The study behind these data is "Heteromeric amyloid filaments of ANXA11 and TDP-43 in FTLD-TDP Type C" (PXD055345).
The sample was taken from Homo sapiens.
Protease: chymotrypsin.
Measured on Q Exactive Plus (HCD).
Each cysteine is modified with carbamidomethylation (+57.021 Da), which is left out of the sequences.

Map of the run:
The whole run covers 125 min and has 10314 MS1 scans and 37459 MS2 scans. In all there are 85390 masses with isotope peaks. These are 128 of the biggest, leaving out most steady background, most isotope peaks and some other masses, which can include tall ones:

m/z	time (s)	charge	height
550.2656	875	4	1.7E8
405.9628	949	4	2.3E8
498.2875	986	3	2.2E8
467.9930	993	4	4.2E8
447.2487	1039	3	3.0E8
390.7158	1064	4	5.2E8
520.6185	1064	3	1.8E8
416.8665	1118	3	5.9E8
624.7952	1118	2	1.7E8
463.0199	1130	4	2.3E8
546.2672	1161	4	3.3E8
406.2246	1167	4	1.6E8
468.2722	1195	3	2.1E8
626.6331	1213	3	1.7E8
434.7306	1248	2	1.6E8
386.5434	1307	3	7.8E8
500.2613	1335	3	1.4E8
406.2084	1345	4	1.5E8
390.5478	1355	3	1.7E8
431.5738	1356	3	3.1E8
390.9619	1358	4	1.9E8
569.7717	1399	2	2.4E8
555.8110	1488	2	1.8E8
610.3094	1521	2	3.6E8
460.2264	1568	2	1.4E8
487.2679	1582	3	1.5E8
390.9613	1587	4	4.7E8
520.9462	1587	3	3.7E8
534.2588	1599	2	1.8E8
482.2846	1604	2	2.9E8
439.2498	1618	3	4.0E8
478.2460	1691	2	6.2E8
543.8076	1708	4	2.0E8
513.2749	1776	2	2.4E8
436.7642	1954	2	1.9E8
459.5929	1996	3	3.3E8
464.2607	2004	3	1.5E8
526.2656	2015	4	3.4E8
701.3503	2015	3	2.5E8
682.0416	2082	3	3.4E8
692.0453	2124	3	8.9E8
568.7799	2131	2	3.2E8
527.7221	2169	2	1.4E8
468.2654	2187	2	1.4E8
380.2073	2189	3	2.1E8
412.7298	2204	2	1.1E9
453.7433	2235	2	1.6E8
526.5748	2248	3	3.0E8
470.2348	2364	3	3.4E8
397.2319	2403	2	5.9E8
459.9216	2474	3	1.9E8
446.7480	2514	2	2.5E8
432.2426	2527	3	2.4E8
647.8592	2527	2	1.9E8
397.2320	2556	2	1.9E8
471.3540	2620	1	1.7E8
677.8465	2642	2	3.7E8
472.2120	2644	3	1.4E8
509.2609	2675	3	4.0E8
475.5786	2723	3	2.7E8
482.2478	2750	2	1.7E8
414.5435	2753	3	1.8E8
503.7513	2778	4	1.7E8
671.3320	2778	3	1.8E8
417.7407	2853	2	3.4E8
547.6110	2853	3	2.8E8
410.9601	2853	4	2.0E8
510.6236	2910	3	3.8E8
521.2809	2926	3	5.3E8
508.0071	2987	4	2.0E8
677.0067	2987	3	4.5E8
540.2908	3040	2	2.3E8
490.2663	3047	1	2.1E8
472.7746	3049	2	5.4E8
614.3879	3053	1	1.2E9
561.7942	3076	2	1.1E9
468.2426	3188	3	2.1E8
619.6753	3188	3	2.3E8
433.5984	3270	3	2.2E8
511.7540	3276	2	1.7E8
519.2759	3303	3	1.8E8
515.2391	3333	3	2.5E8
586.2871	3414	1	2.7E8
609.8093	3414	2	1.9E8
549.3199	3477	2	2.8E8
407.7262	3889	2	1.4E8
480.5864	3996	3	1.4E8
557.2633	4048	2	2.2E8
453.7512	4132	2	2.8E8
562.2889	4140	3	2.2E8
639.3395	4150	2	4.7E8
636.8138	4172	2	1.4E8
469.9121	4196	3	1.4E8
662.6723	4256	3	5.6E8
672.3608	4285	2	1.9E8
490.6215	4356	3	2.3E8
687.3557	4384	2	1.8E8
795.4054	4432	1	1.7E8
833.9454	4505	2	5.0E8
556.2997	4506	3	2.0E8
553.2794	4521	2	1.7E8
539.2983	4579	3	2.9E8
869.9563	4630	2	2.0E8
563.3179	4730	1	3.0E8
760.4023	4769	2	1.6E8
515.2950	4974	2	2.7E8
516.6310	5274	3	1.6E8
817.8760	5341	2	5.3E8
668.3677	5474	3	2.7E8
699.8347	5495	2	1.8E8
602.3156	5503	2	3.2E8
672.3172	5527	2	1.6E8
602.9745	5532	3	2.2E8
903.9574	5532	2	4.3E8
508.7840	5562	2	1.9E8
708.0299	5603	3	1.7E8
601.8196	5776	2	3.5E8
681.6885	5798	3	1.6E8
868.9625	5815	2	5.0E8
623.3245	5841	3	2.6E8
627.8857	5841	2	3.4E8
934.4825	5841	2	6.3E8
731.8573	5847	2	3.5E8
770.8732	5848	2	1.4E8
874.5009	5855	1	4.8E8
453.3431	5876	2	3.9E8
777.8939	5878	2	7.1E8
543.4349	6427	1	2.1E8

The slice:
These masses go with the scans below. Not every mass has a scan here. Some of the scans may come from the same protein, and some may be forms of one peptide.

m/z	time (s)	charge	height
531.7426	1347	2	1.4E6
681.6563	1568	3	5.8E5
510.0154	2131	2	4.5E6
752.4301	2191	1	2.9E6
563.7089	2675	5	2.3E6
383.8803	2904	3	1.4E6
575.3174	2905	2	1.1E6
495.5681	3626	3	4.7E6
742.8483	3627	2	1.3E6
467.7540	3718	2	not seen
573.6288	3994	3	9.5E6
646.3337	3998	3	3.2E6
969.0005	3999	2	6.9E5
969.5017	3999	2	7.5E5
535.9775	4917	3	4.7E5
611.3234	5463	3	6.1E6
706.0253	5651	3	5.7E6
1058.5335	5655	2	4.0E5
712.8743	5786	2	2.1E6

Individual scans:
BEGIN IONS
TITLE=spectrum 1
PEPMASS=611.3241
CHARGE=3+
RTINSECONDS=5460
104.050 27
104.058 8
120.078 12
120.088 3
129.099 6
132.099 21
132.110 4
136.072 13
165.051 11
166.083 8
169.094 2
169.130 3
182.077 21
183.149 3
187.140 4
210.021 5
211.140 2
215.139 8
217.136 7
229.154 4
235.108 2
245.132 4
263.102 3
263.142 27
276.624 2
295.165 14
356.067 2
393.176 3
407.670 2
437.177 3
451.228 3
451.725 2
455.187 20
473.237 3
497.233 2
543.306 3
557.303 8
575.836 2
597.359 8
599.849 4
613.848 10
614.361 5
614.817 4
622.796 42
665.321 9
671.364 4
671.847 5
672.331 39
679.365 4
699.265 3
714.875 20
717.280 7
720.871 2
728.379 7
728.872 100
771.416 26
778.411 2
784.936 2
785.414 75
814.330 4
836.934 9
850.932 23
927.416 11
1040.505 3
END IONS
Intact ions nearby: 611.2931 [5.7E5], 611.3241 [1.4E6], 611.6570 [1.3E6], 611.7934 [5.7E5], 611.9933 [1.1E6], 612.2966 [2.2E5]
Ranked matches:
  IDDVRTERGSDVIIML [probable]
From: Ras-related protein Rab-6A (RAB6A, P20340) (or a close relative)
Annotation:
- 728.872: b13++
- 785.414: b14++
- 622.796: b11++
- 672.331: b12++
- 263.142: y2
- 104.050: imm M
- 850.932: b15++
- 245.132: y2-H2O

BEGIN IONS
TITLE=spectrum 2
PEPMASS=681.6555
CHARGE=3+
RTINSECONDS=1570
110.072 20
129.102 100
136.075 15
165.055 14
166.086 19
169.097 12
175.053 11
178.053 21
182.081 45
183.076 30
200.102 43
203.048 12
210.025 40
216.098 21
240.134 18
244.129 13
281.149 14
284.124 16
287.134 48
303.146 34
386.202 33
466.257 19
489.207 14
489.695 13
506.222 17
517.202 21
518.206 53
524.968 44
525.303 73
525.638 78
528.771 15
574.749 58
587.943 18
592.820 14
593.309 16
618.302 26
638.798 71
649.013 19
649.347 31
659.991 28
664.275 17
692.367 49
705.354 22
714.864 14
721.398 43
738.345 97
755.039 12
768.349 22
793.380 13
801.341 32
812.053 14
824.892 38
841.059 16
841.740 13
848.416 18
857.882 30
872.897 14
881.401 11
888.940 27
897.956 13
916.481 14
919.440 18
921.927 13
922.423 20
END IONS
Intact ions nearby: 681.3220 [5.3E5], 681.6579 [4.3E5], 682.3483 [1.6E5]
Ranked matches: none found

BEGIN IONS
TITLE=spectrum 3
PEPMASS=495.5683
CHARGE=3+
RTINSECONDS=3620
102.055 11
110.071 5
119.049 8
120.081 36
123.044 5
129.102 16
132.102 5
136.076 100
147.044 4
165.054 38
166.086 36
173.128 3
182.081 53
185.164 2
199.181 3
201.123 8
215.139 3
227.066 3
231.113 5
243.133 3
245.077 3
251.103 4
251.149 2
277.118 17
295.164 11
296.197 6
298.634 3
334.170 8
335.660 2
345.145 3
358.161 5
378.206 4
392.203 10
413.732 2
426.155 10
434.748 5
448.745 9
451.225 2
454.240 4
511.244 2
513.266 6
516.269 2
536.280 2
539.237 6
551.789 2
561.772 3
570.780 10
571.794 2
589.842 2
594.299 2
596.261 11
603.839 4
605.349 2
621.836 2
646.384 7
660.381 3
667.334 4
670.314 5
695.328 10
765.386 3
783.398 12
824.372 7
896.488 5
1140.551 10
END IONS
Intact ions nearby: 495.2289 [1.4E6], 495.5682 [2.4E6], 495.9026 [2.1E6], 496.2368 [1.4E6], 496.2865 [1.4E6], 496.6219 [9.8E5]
Ranked matches:
  KSTHSELLEDYY [confident]
From: ATP-binding cassette sub-family D member 3 (ABCD3, P28288)
Annotation:
- 136.076: imm Y
- 182.081: y1
- 783.398: b7
- 102.055: imm E
- 392.203: b7++
- 570.780: b10++
- 1140.551: b10
- 448.745: b8++
- 513.266: b9++
- 110.071: imm H
- 358.161: int. LED
- 896.488: b8
- 670.314: b6
- 454.240: b4
- 243.133: int. EL
- 245.077: int. ED
- 215.139: int. EL-CO
- 227.066: int. ED-H2O
- 765.386: b7-H2O
- 561.772: b10-H2O++
- 345.145: y2
- 335.660: b6++

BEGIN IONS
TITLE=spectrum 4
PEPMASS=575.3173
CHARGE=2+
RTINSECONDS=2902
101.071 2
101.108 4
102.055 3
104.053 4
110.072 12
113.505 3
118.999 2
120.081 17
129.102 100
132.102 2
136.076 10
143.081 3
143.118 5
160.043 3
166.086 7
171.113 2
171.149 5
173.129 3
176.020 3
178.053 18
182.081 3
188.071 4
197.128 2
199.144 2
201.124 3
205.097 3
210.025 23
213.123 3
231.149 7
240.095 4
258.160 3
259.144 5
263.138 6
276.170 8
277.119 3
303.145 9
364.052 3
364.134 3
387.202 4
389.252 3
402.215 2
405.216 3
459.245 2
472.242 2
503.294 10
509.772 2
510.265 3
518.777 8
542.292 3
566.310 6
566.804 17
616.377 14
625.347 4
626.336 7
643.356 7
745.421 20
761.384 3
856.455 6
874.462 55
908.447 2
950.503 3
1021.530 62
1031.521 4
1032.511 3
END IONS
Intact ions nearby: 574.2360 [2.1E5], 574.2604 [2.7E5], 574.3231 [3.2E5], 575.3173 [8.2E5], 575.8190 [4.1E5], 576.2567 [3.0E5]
Ranked matches:
  KFEELNRTL [confident]
From: Eukaryotic translation initiation factor 3 subunit L (EIF3L, Q9Y262)
Annotation:
- 1021.530: y8
- 874.462: y7
- 745.421: y6
- 566.804: p-NH3++
- 120.081: imm F
- 616.377: y5
- 503.294: y4
- 276.170: b2
- 856.455: y7-H2O
- 566.310: p-H2O++
- 259.144: b2-NH3
- 101.108: a1
- 387.202: b3-H2O
- 761.384: b6
- 258.160: b2-H2O
- 405.216: b3
- 102.055: imm E
- 277.119: int. FE
- 389.252: y3
- 459.245: b7++
- 132.102: y1
- 509.772: b8++

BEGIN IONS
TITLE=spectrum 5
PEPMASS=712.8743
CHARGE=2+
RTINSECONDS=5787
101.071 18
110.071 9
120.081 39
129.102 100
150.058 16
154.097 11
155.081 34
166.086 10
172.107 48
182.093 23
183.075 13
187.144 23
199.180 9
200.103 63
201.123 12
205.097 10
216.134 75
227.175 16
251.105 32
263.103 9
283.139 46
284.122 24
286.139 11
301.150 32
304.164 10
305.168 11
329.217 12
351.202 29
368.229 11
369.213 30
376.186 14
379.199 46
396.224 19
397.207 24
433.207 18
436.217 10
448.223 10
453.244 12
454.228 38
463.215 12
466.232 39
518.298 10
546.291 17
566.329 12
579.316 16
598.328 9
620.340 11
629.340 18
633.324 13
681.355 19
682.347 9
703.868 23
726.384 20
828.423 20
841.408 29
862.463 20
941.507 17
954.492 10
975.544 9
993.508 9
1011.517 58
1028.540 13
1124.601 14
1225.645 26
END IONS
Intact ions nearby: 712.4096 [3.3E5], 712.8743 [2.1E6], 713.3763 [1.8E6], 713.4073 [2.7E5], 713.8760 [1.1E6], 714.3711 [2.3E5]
Ranked matches:
  QATIGIDFLSKTM [confident]
From: Ras-related protein Rab-6A (RAB6A, P20340) (or a close relative)
Annotation:
- 216.134: int. SK
- 200.103: b2
- 1011.517: y9
- 172.107: a2
- 283.139: b3-H2O
- 379.199: y3
- 120.081: imm F
- 466.232: y4
- 454.228: b5-NH3
- 301.150: b3
- 251.105: y2
- 841.408: y7
- 1225.645: y11
- 397.207: b4-NH3
- 284.122: b3-NH3
- 182.093: b2-H2O
- 703.868: p-H2O++
- 828.423: b8-H2O
- 726.384: y6
- 681.355: b7-H2O
- 396.224: b4-H2O
- 629.340: b12-H2O++
- 433.207: int. GIDF
- 101.071: a1
- 941.507: b9-H2O
- 150.058: y1
- 579.316: y5
- 1124.601: y10
- 376.186: int. IDF
- 183.075: b2-NH3
- 1028.540: b10-H2O
- 566.329: b6-H2O
- 453.244: b5-H2O
- 201.123: int. LS
- 329.217: int. LSK
- 463.215: int. DFLS
- 286.139: int. GID
- 954.492: y8
- 448.223: y4-H2O
- 263.103: int. DF
- 993.508: y9-H2O

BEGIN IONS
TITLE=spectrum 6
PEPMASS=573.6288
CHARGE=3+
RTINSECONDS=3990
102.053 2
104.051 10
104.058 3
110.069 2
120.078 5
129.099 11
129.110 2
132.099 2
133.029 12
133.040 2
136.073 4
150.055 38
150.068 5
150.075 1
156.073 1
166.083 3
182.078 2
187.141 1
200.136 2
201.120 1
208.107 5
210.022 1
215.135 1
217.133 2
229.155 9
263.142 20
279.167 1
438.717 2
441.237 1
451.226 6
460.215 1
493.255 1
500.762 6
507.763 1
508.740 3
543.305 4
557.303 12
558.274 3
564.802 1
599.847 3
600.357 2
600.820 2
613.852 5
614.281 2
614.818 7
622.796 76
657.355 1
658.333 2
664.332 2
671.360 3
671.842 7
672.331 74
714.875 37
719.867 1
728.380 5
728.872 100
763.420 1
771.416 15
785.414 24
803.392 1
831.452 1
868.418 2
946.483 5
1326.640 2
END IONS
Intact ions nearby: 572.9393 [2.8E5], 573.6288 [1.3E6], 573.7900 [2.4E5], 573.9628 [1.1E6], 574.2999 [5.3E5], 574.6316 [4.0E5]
Compared with scan 1, the neutral mass is about 113.09 Da lighter. The peaks in common include scan 1's b11++, b12++, b13++ and b14++.
Ranked matches:
  IDDVRTERGSDVIIM [probable]
From: Ras-related protein Rab-6A (RAB6A, P20340) (or a close relative)
Annotation:
- 728.872: b13++
- 622.796: b11++
- 672.331: b12++
- 785.414: b14++
- 263.142: y2
- 104.051: imm M
- 614.281: b11-NH3++
- 719.867: b13-H2O++
- 803.392: y14++
- 493.255: b8++

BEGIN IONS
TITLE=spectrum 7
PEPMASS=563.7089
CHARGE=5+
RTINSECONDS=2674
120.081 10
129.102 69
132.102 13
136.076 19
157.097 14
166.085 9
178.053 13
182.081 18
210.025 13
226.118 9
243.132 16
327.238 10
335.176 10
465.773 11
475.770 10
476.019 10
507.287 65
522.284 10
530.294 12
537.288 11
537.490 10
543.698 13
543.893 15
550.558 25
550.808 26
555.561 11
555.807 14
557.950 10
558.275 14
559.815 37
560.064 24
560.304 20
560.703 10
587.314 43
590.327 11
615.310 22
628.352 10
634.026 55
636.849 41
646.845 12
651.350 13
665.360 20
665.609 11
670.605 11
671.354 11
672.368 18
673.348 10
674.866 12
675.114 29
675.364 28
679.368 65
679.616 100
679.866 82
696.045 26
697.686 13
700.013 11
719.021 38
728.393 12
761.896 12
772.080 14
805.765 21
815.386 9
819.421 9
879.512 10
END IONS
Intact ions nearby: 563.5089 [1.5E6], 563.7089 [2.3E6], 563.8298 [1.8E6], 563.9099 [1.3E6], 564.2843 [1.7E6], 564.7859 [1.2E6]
Ranked matches:
  VGNKTDLADKRQVSIEEGERKAKEL picked at isotope +1 [probable]
From: Ras-related protein Rab-6A (RAB6A, P20340)
Annotation:
- 129.102: a2
- 634.026: y16+++
- 587.314: a6
- 696.045: y18+++
- 615.310: b6
- 805.765: y21+++
- 672.368: y17+++
- 243.132: y2-H2O
- 772.080: y20+++
- 157.097: b2
- 651.350: y11++
- 132.102: y1
- 543.698: y24^5
- 728.393: b7
- 530.294: y9++
- 465.773: y8++

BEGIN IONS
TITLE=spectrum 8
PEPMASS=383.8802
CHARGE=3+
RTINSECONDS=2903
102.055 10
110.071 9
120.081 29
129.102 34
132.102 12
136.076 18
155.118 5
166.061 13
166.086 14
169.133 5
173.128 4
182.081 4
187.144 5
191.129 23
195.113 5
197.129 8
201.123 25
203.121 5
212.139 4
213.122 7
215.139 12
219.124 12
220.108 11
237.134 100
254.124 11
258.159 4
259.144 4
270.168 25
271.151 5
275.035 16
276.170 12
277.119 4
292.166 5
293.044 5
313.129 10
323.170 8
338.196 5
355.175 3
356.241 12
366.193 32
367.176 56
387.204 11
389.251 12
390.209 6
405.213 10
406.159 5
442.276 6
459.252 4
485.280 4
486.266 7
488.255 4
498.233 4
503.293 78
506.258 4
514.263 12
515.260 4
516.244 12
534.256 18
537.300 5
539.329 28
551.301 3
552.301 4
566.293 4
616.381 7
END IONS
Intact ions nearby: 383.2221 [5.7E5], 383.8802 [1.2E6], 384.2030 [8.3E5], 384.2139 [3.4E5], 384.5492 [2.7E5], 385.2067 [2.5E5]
Same neutral mass as scan 4, in a different charge state and at about the same time. Recurring here: that scan's b2, b3, y1, y3, y4 and y5.
Ranked matches:
  KFEELNRTL [confident]
From: Eukaryotic translation initiation factor 3 subunit L (EIF3L, Q9Y262)
Annotation:
- 503.293: y4
- 120.081: imm F
- 534.256: b4
- 215.139: y2-H2O
- 276.170: b2
- 132.102: y1
- 389.251: y3
- 516.244: b4-H2O
- 387.204: b3-H2O
- 102.055: imm E
- 405.213: b3
- 616.381: y5
- 486.266: y4-NH3
- 406.159: int. FEE
- 258.159: b2-H2O
- 485.280: y4-H2O
- 259.144: b2-NH3
- 506.258: a4

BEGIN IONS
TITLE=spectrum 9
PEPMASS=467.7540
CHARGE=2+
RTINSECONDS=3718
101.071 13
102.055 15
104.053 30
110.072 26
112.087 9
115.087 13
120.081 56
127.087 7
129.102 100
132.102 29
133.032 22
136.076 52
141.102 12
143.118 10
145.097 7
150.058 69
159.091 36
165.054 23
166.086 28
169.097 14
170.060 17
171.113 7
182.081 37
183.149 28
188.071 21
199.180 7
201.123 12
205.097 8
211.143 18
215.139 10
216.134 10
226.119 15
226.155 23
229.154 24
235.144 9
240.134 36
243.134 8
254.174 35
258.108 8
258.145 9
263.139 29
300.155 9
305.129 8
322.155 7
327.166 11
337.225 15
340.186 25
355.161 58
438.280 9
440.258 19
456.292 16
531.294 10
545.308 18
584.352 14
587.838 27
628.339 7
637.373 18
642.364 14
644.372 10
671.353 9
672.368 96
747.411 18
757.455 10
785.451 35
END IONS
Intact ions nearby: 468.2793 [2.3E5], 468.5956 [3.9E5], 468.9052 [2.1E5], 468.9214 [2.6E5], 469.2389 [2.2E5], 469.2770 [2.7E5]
Ranked matches:
  KSTIGGQIM [unlikely]
  TARITELM [unlikely]
Annotation (first sequence):
- 672.368: b7
- 150.058: y1
- 785.451: b8
- 104.053: imm M
- 263.139: y2
- 101.071: imm Q
- 644.372: a7
- 216.134: b2
- 757.455: a8
- 235.144: b5-H2O++
- 300.155: b3-NH3

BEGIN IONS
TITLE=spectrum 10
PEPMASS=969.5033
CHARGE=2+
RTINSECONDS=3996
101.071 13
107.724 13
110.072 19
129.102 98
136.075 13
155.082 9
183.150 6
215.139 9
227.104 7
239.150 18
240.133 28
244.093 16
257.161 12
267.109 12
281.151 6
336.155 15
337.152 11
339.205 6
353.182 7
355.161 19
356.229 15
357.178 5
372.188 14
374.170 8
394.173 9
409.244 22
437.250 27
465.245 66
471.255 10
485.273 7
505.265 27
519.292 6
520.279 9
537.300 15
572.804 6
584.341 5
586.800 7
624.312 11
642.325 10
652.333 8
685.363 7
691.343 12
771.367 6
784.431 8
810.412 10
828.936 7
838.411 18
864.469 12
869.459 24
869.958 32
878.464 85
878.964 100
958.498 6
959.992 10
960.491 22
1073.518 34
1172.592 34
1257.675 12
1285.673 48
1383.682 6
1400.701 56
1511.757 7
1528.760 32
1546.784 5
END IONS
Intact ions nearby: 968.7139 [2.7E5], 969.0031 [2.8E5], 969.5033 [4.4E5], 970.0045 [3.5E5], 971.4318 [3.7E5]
Ranked matches:
  ELQASRVSSDVIDQKVY picked at isotope +1 [confident]
From: Eukaryotic translation initiation factor 3 subunit L (EIF3L, Q9Y262)
Annotation:
- 878.964: b16++ iso1
- 878.464: b16++
- 1400.701: b13
- 1285.673: b12
- 1073.518: b10
- 1172.592: b11
- 1528.760: b14
- 869.958: b16-NH3++
- 869.459: b16-H2O++
- 409.244: y3
- 960.491: p-NH3++
- 244.093: int. DQ
- 356.229: int. QKV
- 537.300: y4
- 372.188: int. DQK
- 101.071: imm Q
- 136.075: imm Y
- 257.161: int. QK
- 1257.675: a12
- 959.992: p-H2O++
- 471.255: int. DQKV
- 520.279: y4-NH3
- 215.139: a2
- 784.431: b7
- 652.333: y5
- 586.800: b11++
- 353.182: b3-H2O
- 685.363: b6
- 828.936: b15++
- 485.273: int. IDQK
- 958.498: b9
- 281.151: y2
- 1383.682: b13-NH3
- 519.292: y4-H2O
- 357.178: int. IDQ

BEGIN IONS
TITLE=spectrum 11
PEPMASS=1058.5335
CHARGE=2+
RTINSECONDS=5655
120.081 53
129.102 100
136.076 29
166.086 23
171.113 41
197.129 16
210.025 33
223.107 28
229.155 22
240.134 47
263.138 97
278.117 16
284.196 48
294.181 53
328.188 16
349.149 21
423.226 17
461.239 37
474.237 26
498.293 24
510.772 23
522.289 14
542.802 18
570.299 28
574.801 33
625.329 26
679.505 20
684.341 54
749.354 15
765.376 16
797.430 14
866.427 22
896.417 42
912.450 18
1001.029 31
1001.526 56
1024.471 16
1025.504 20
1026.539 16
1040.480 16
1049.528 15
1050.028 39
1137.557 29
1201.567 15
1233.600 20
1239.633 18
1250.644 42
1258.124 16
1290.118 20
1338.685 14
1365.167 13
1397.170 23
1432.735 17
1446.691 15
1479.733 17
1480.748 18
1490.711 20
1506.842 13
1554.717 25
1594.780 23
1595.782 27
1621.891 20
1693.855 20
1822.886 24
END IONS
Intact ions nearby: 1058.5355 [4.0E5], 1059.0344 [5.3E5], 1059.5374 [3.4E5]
Ranked matches:
  DNRIANPDQLLTQDVEKF [confident]
From: ATP-binding cassette sub-family D member 3 (ABCD3, P28288)
Annotation:
- 1001.526: y17++ iso1
- 684.341: b6
- 120.081: imm F
- 294.181: y2
- 1250.644: b11
- 896.417: b8
- 1050.028: p-NH3++
- 1001.029: y17++
- 1137.557: b10
- 570.299: b5
- 1595.782: b14 iso1
- 1822.886: b16
- 166.086: y1
- 1594.780: b14
- 866.427: y7
- 1693.855: b15
- 1233.600: b11-NH3
- 1480.748: b13 iso1
- 423.226: y3
- 1479.733: b13
- 1432.735: y12
- 765.376: y6
- 1024.471: b9
- 1049.528: p-H2O++
- 522.289: y4

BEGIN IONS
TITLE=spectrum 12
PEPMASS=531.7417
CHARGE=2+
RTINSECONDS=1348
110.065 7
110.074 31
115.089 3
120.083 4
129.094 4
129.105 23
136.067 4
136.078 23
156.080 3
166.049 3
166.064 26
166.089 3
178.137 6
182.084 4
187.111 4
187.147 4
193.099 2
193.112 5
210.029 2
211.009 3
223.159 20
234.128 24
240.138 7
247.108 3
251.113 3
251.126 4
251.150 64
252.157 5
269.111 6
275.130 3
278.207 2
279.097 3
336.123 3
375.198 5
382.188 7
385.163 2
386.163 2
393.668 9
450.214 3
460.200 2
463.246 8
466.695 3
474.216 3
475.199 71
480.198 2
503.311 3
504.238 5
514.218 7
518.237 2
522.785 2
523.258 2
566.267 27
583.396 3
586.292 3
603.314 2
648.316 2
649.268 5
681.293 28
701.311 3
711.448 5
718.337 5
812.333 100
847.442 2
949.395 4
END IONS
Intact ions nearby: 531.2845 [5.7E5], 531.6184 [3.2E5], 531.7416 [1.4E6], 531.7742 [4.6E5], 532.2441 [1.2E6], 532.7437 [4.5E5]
Ranked matches:
  LHMDGRGNY [confident]
From: ATP-binding cassette sub-family D member 3 (ABCD3, P28288)
Annotation:
- 812.333: y7
- 475.199: y8++
- 251.150: b2
- 681.293: y6
- 566.267: y5
- 382.188: b3
- 949.395: y8
- 279.097: y2-NH3
- 460.200: int. MDGR

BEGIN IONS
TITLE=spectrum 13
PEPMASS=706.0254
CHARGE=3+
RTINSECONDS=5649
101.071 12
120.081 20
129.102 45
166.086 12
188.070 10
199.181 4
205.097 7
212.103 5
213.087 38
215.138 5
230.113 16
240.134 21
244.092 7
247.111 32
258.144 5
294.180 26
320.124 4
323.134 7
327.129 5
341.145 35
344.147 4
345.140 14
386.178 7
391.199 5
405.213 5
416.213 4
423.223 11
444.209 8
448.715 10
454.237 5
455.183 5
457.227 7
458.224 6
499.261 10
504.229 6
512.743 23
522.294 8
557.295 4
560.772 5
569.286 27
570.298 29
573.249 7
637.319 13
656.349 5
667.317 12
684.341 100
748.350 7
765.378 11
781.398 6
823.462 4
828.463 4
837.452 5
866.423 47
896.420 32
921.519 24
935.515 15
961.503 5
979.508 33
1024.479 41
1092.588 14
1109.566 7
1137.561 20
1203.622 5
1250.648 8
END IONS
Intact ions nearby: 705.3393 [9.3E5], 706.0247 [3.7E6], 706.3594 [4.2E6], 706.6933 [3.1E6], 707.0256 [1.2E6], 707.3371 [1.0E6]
Same neutral mass as scan 11, at another charge and at about the same time. Shared peaks include scan 11's b10, b11, y1, y2, y3, y4, y6 and y7.
Ranked matches:
  DNRIANPDQLLTQDVEKF [confident]
From: ATP-binding cassette sub-family D member 3 (ABCD3, P28288)
Annotation:
- 684.341: b6
- 866.423: y7
- 1024.479: b9
- 213.087: int. PD
- 341.145: int. PDQ
- 979.508: y8
- 896.420: b8
- 570.298: b5
- 569.286: b10++
- 294.180: y2
- 512.743: b9++
- 240.134: int. EK-H2O
- 120.081: imm F
- 1137.561: b10
- 230.113: int. TQ
- 345.140: int. TQD
- 1092.588: y9
- 637.319: y5
- 667.317: b6-NH3
- 101.071: imm Q
- 166.086: y1
- 423.223: y3
- 765.378: y6
- 499.261: b4
- 448.715: b8++
- 522.294: y4
- 1250.648: b11
- 444.209: int. TQDV
- 1109.566: a10
- 748.350: y6-NH3
- 386.178: b3
- 244.092: int. DQ
- 458.224: int. LTQD
- 504.229: b9-NH3++
- 781.398: b7
- 560.772: b10-NH3++
- 1203.622: y10-NH3
- 961.503: y8-H2O
- 405.213: y3-H2O
- 215.138: int. LT
- 258.144: int. EK
- 327.129: int. NPD
- 656.349: a6
- 212.103: int. NP
- 391.199: b7++
- 344.147: int. DVE

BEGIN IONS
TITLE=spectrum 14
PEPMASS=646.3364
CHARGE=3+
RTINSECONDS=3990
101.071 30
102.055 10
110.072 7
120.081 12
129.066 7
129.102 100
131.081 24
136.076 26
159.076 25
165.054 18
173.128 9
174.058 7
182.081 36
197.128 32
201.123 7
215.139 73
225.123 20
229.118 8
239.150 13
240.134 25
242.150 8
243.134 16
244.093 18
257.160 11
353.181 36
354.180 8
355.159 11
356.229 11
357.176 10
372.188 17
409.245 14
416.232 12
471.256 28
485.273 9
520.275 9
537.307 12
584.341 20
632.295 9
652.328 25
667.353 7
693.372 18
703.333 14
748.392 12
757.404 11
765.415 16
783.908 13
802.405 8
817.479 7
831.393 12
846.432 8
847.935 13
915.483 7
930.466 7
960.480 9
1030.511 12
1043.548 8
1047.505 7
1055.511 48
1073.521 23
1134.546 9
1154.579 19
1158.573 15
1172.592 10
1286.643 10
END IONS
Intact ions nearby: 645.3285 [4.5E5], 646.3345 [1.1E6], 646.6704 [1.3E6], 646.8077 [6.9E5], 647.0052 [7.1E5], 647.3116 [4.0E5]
Ranked matches:
  ELQASRVSSDVIDQKVY [confident]
From: Eukaryotic translation initiation factor 3 subunit L (EIF3L, Q9Y262)
Annotation:
- 215.139: a2
- 1055.511: b10-H2O
- 182.081: y1
- 353.181: b3-H2O
- 101.071: imm Q
- 471.256: int. DQKV
- 136.076: imm Y
- 652.328: y5
- 1073.521: b10
- 225.123: b2-H2O
- 1154.579: b11-H2O
- 372.188: int. DQK
- 243.134: b2
- 765.415: y6
- 409.245: y3
- 783.908: y14++
- 847.935: y15++
- 748.392: y13++
- 537.307: y4
- 356.229: int. QKV
- 1172.592: b11
- 357.176: int. IDQ
- 102.055: a1
- 485.273: int. IDQK
- 520.275: y4-NH3
- 667.353: b6-H2O

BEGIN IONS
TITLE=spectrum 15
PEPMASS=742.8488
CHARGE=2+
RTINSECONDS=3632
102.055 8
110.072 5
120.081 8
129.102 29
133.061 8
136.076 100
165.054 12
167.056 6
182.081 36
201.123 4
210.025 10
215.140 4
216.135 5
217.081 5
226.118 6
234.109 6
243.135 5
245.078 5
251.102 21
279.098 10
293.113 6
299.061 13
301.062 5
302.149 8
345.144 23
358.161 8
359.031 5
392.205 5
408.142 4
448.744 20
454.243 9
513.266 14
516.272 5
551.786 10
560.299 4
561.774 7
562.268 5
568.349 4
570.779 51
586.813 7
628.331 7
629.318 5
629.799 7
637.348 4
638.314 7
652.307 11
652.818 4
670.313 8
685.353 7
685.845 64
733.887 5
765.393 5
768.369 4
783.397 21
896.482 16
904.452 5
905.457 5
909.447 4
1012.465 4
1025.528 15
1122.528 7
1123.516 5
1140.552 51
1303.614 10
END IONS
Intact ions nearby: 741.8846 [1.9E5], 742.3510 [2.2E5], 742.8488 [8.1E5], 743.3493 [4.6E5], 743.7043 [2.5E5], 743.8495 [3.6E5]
Same neutral mass as scan 3, at another charge and at about the same time. Shared peaks include scan 3's b7++, b8, b8++, b9++, b10, b10++, y1 and y2.
Ranked matches:
  KSTHSELLEDYY [confident]
From: ATP-binding cassette sub-family D member 3 (ABCD3, P28288)
Annotation:
- 136.076: imm Y
- 1140.552: b10
- 570.779: b10++
- 182.081: y1
- 345.144: y2
- 783.397: b7
- 251.102: int. DY-CO
- 448.744: b8++
- 896.482: b8
- 1025.528: b9
- 513.266: b9++
- 652.307: b11++
- 279.098: int. DY
- 1303.614: b11
- 454.243: b4
- 358.161: int. LED
- 670.313: b6
- 102.055: imm E
- 561.774: b10-H2O++
- 562.268: b10-NH3++
- 217.081: int. SE
- 245.078: int. ED
- 765.393: b7-H2O
- 110.072: imm H
- 1123.516: b10-NH3
- 243.135: int. EL
- 216.135: b2
- 392.205: b7++
- 215.140: int. EL-CO
- 408.142: int. EDY

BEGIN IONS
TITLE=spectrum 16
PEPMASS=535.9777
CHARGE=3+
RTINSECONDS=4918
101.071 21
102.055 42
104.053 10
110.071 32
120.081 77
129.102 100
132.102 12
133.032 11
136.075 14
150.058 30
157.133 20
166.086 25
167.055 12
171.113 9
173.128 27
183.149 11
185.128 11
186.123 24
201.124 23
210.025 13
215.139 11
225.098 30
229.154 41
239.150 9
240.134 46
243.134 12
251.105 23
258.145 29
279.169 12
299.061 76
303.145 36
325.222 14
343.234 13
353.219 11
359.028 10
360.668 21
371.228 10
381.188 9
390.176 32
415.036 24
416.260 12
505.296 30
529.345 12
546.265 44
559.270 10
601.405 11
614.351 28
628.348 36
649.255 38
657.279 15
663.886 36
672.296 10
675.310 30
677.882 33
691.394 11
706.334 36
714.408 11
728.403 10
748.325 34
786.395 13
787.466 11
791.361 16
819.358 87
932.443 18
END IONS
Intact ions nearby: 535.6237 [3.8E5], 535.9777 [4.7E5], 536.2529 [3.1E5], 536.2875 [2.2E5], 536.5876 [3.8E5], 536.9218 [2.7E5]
Ranked matches:
  KLVFLGEQSVGKTSL [probable]
From: Ras-related protein Rab-6A (RAB6A, P20340) (or a close relative)
Annotation:
- 120.081: imm F
- 102.055: imm E
- 505.296: y5
- 201.124: y2-H2O
- 101.071: imm Q
- 132.102: y1
- 601.405: b5
- 691.394: y7
- 787.466: b7
Probably mixed in: FDRDDVALEGVSHF (3+), giving y1 166.086, y2 303.145, y3 390.176, y5 546.265, b5 649.255, y6 675.310, b6 748.325, b7 819.358, b8 932.443

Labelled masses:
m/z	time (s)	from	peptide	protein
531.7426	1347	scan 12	LHMDGRGNY	ABCD3
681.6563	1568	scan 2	unknown	-
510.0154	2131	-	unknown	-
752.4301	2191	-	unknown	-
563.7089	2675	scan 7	VGNKTDLADKRQVSIEEGERKAKEL picked at isotope +1	RAB6A
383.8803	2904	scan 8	KFEELNRTL	EIF3L
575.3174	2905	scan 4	KFEELNRTL	EIF3L
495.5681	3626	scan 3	KSTHSELLEDYY	ABCD3
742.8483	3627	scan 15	KSTHSELLEDYY	ABCD3
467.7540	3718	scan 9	KSTIGGQIM (only a guess)	-
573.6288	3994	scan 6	IDDVRTERGSDVIIM	RAB6A (or a close relative)
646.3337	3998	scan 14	ELQASRVSSDVIDQKVY	EIF3L
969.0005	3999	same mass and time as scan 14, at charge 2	ELQASRVSSDVIDQKVY	EIF3L
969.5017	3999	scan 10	ELQASRVSSDVIDQKVY picked at isotope +1	EIF3L
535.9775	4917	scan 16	KLVFLGEQSVGKTSL	RAB6A (or a close relative)
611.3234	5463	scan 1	IDDVRTERGSDVIIML	RAB6A (or a close relative)
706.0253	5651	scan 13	DNRIANPDQLLTQDVEKF	ABCD3
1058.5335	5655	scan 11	DNRIANPDQLLTQDVEKF	ABCD3
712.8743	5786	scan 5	QATIGIDFLSKTM	RAB6A (or a close relative)

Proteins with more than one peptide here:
- Scans 1, 5, 6, 7 and 16: 5 peptides of Ras-related protein Rab-6A (RAB6A, P20340). These scans cover residues 15-29, 43-55 and 108-148 of its 208 residues. 4 of the peptides could also come from a close relative.
- Scans 3, 11, 12, 13 and 15: 3 peptides of ATP-binding cassette sub-family D member 3 (ABCD3, P28288). These scans cover residues 179-196, 347-358 and 637-645 of its 659 residues.
- Scans 4, 8, 10 and 14: 2 peptides of Eukaryotic translation initiation factor 3 subunit L (EIF3L, Q9Y262). These scans cover residues 73-89 and 549-557 of its 564 residues.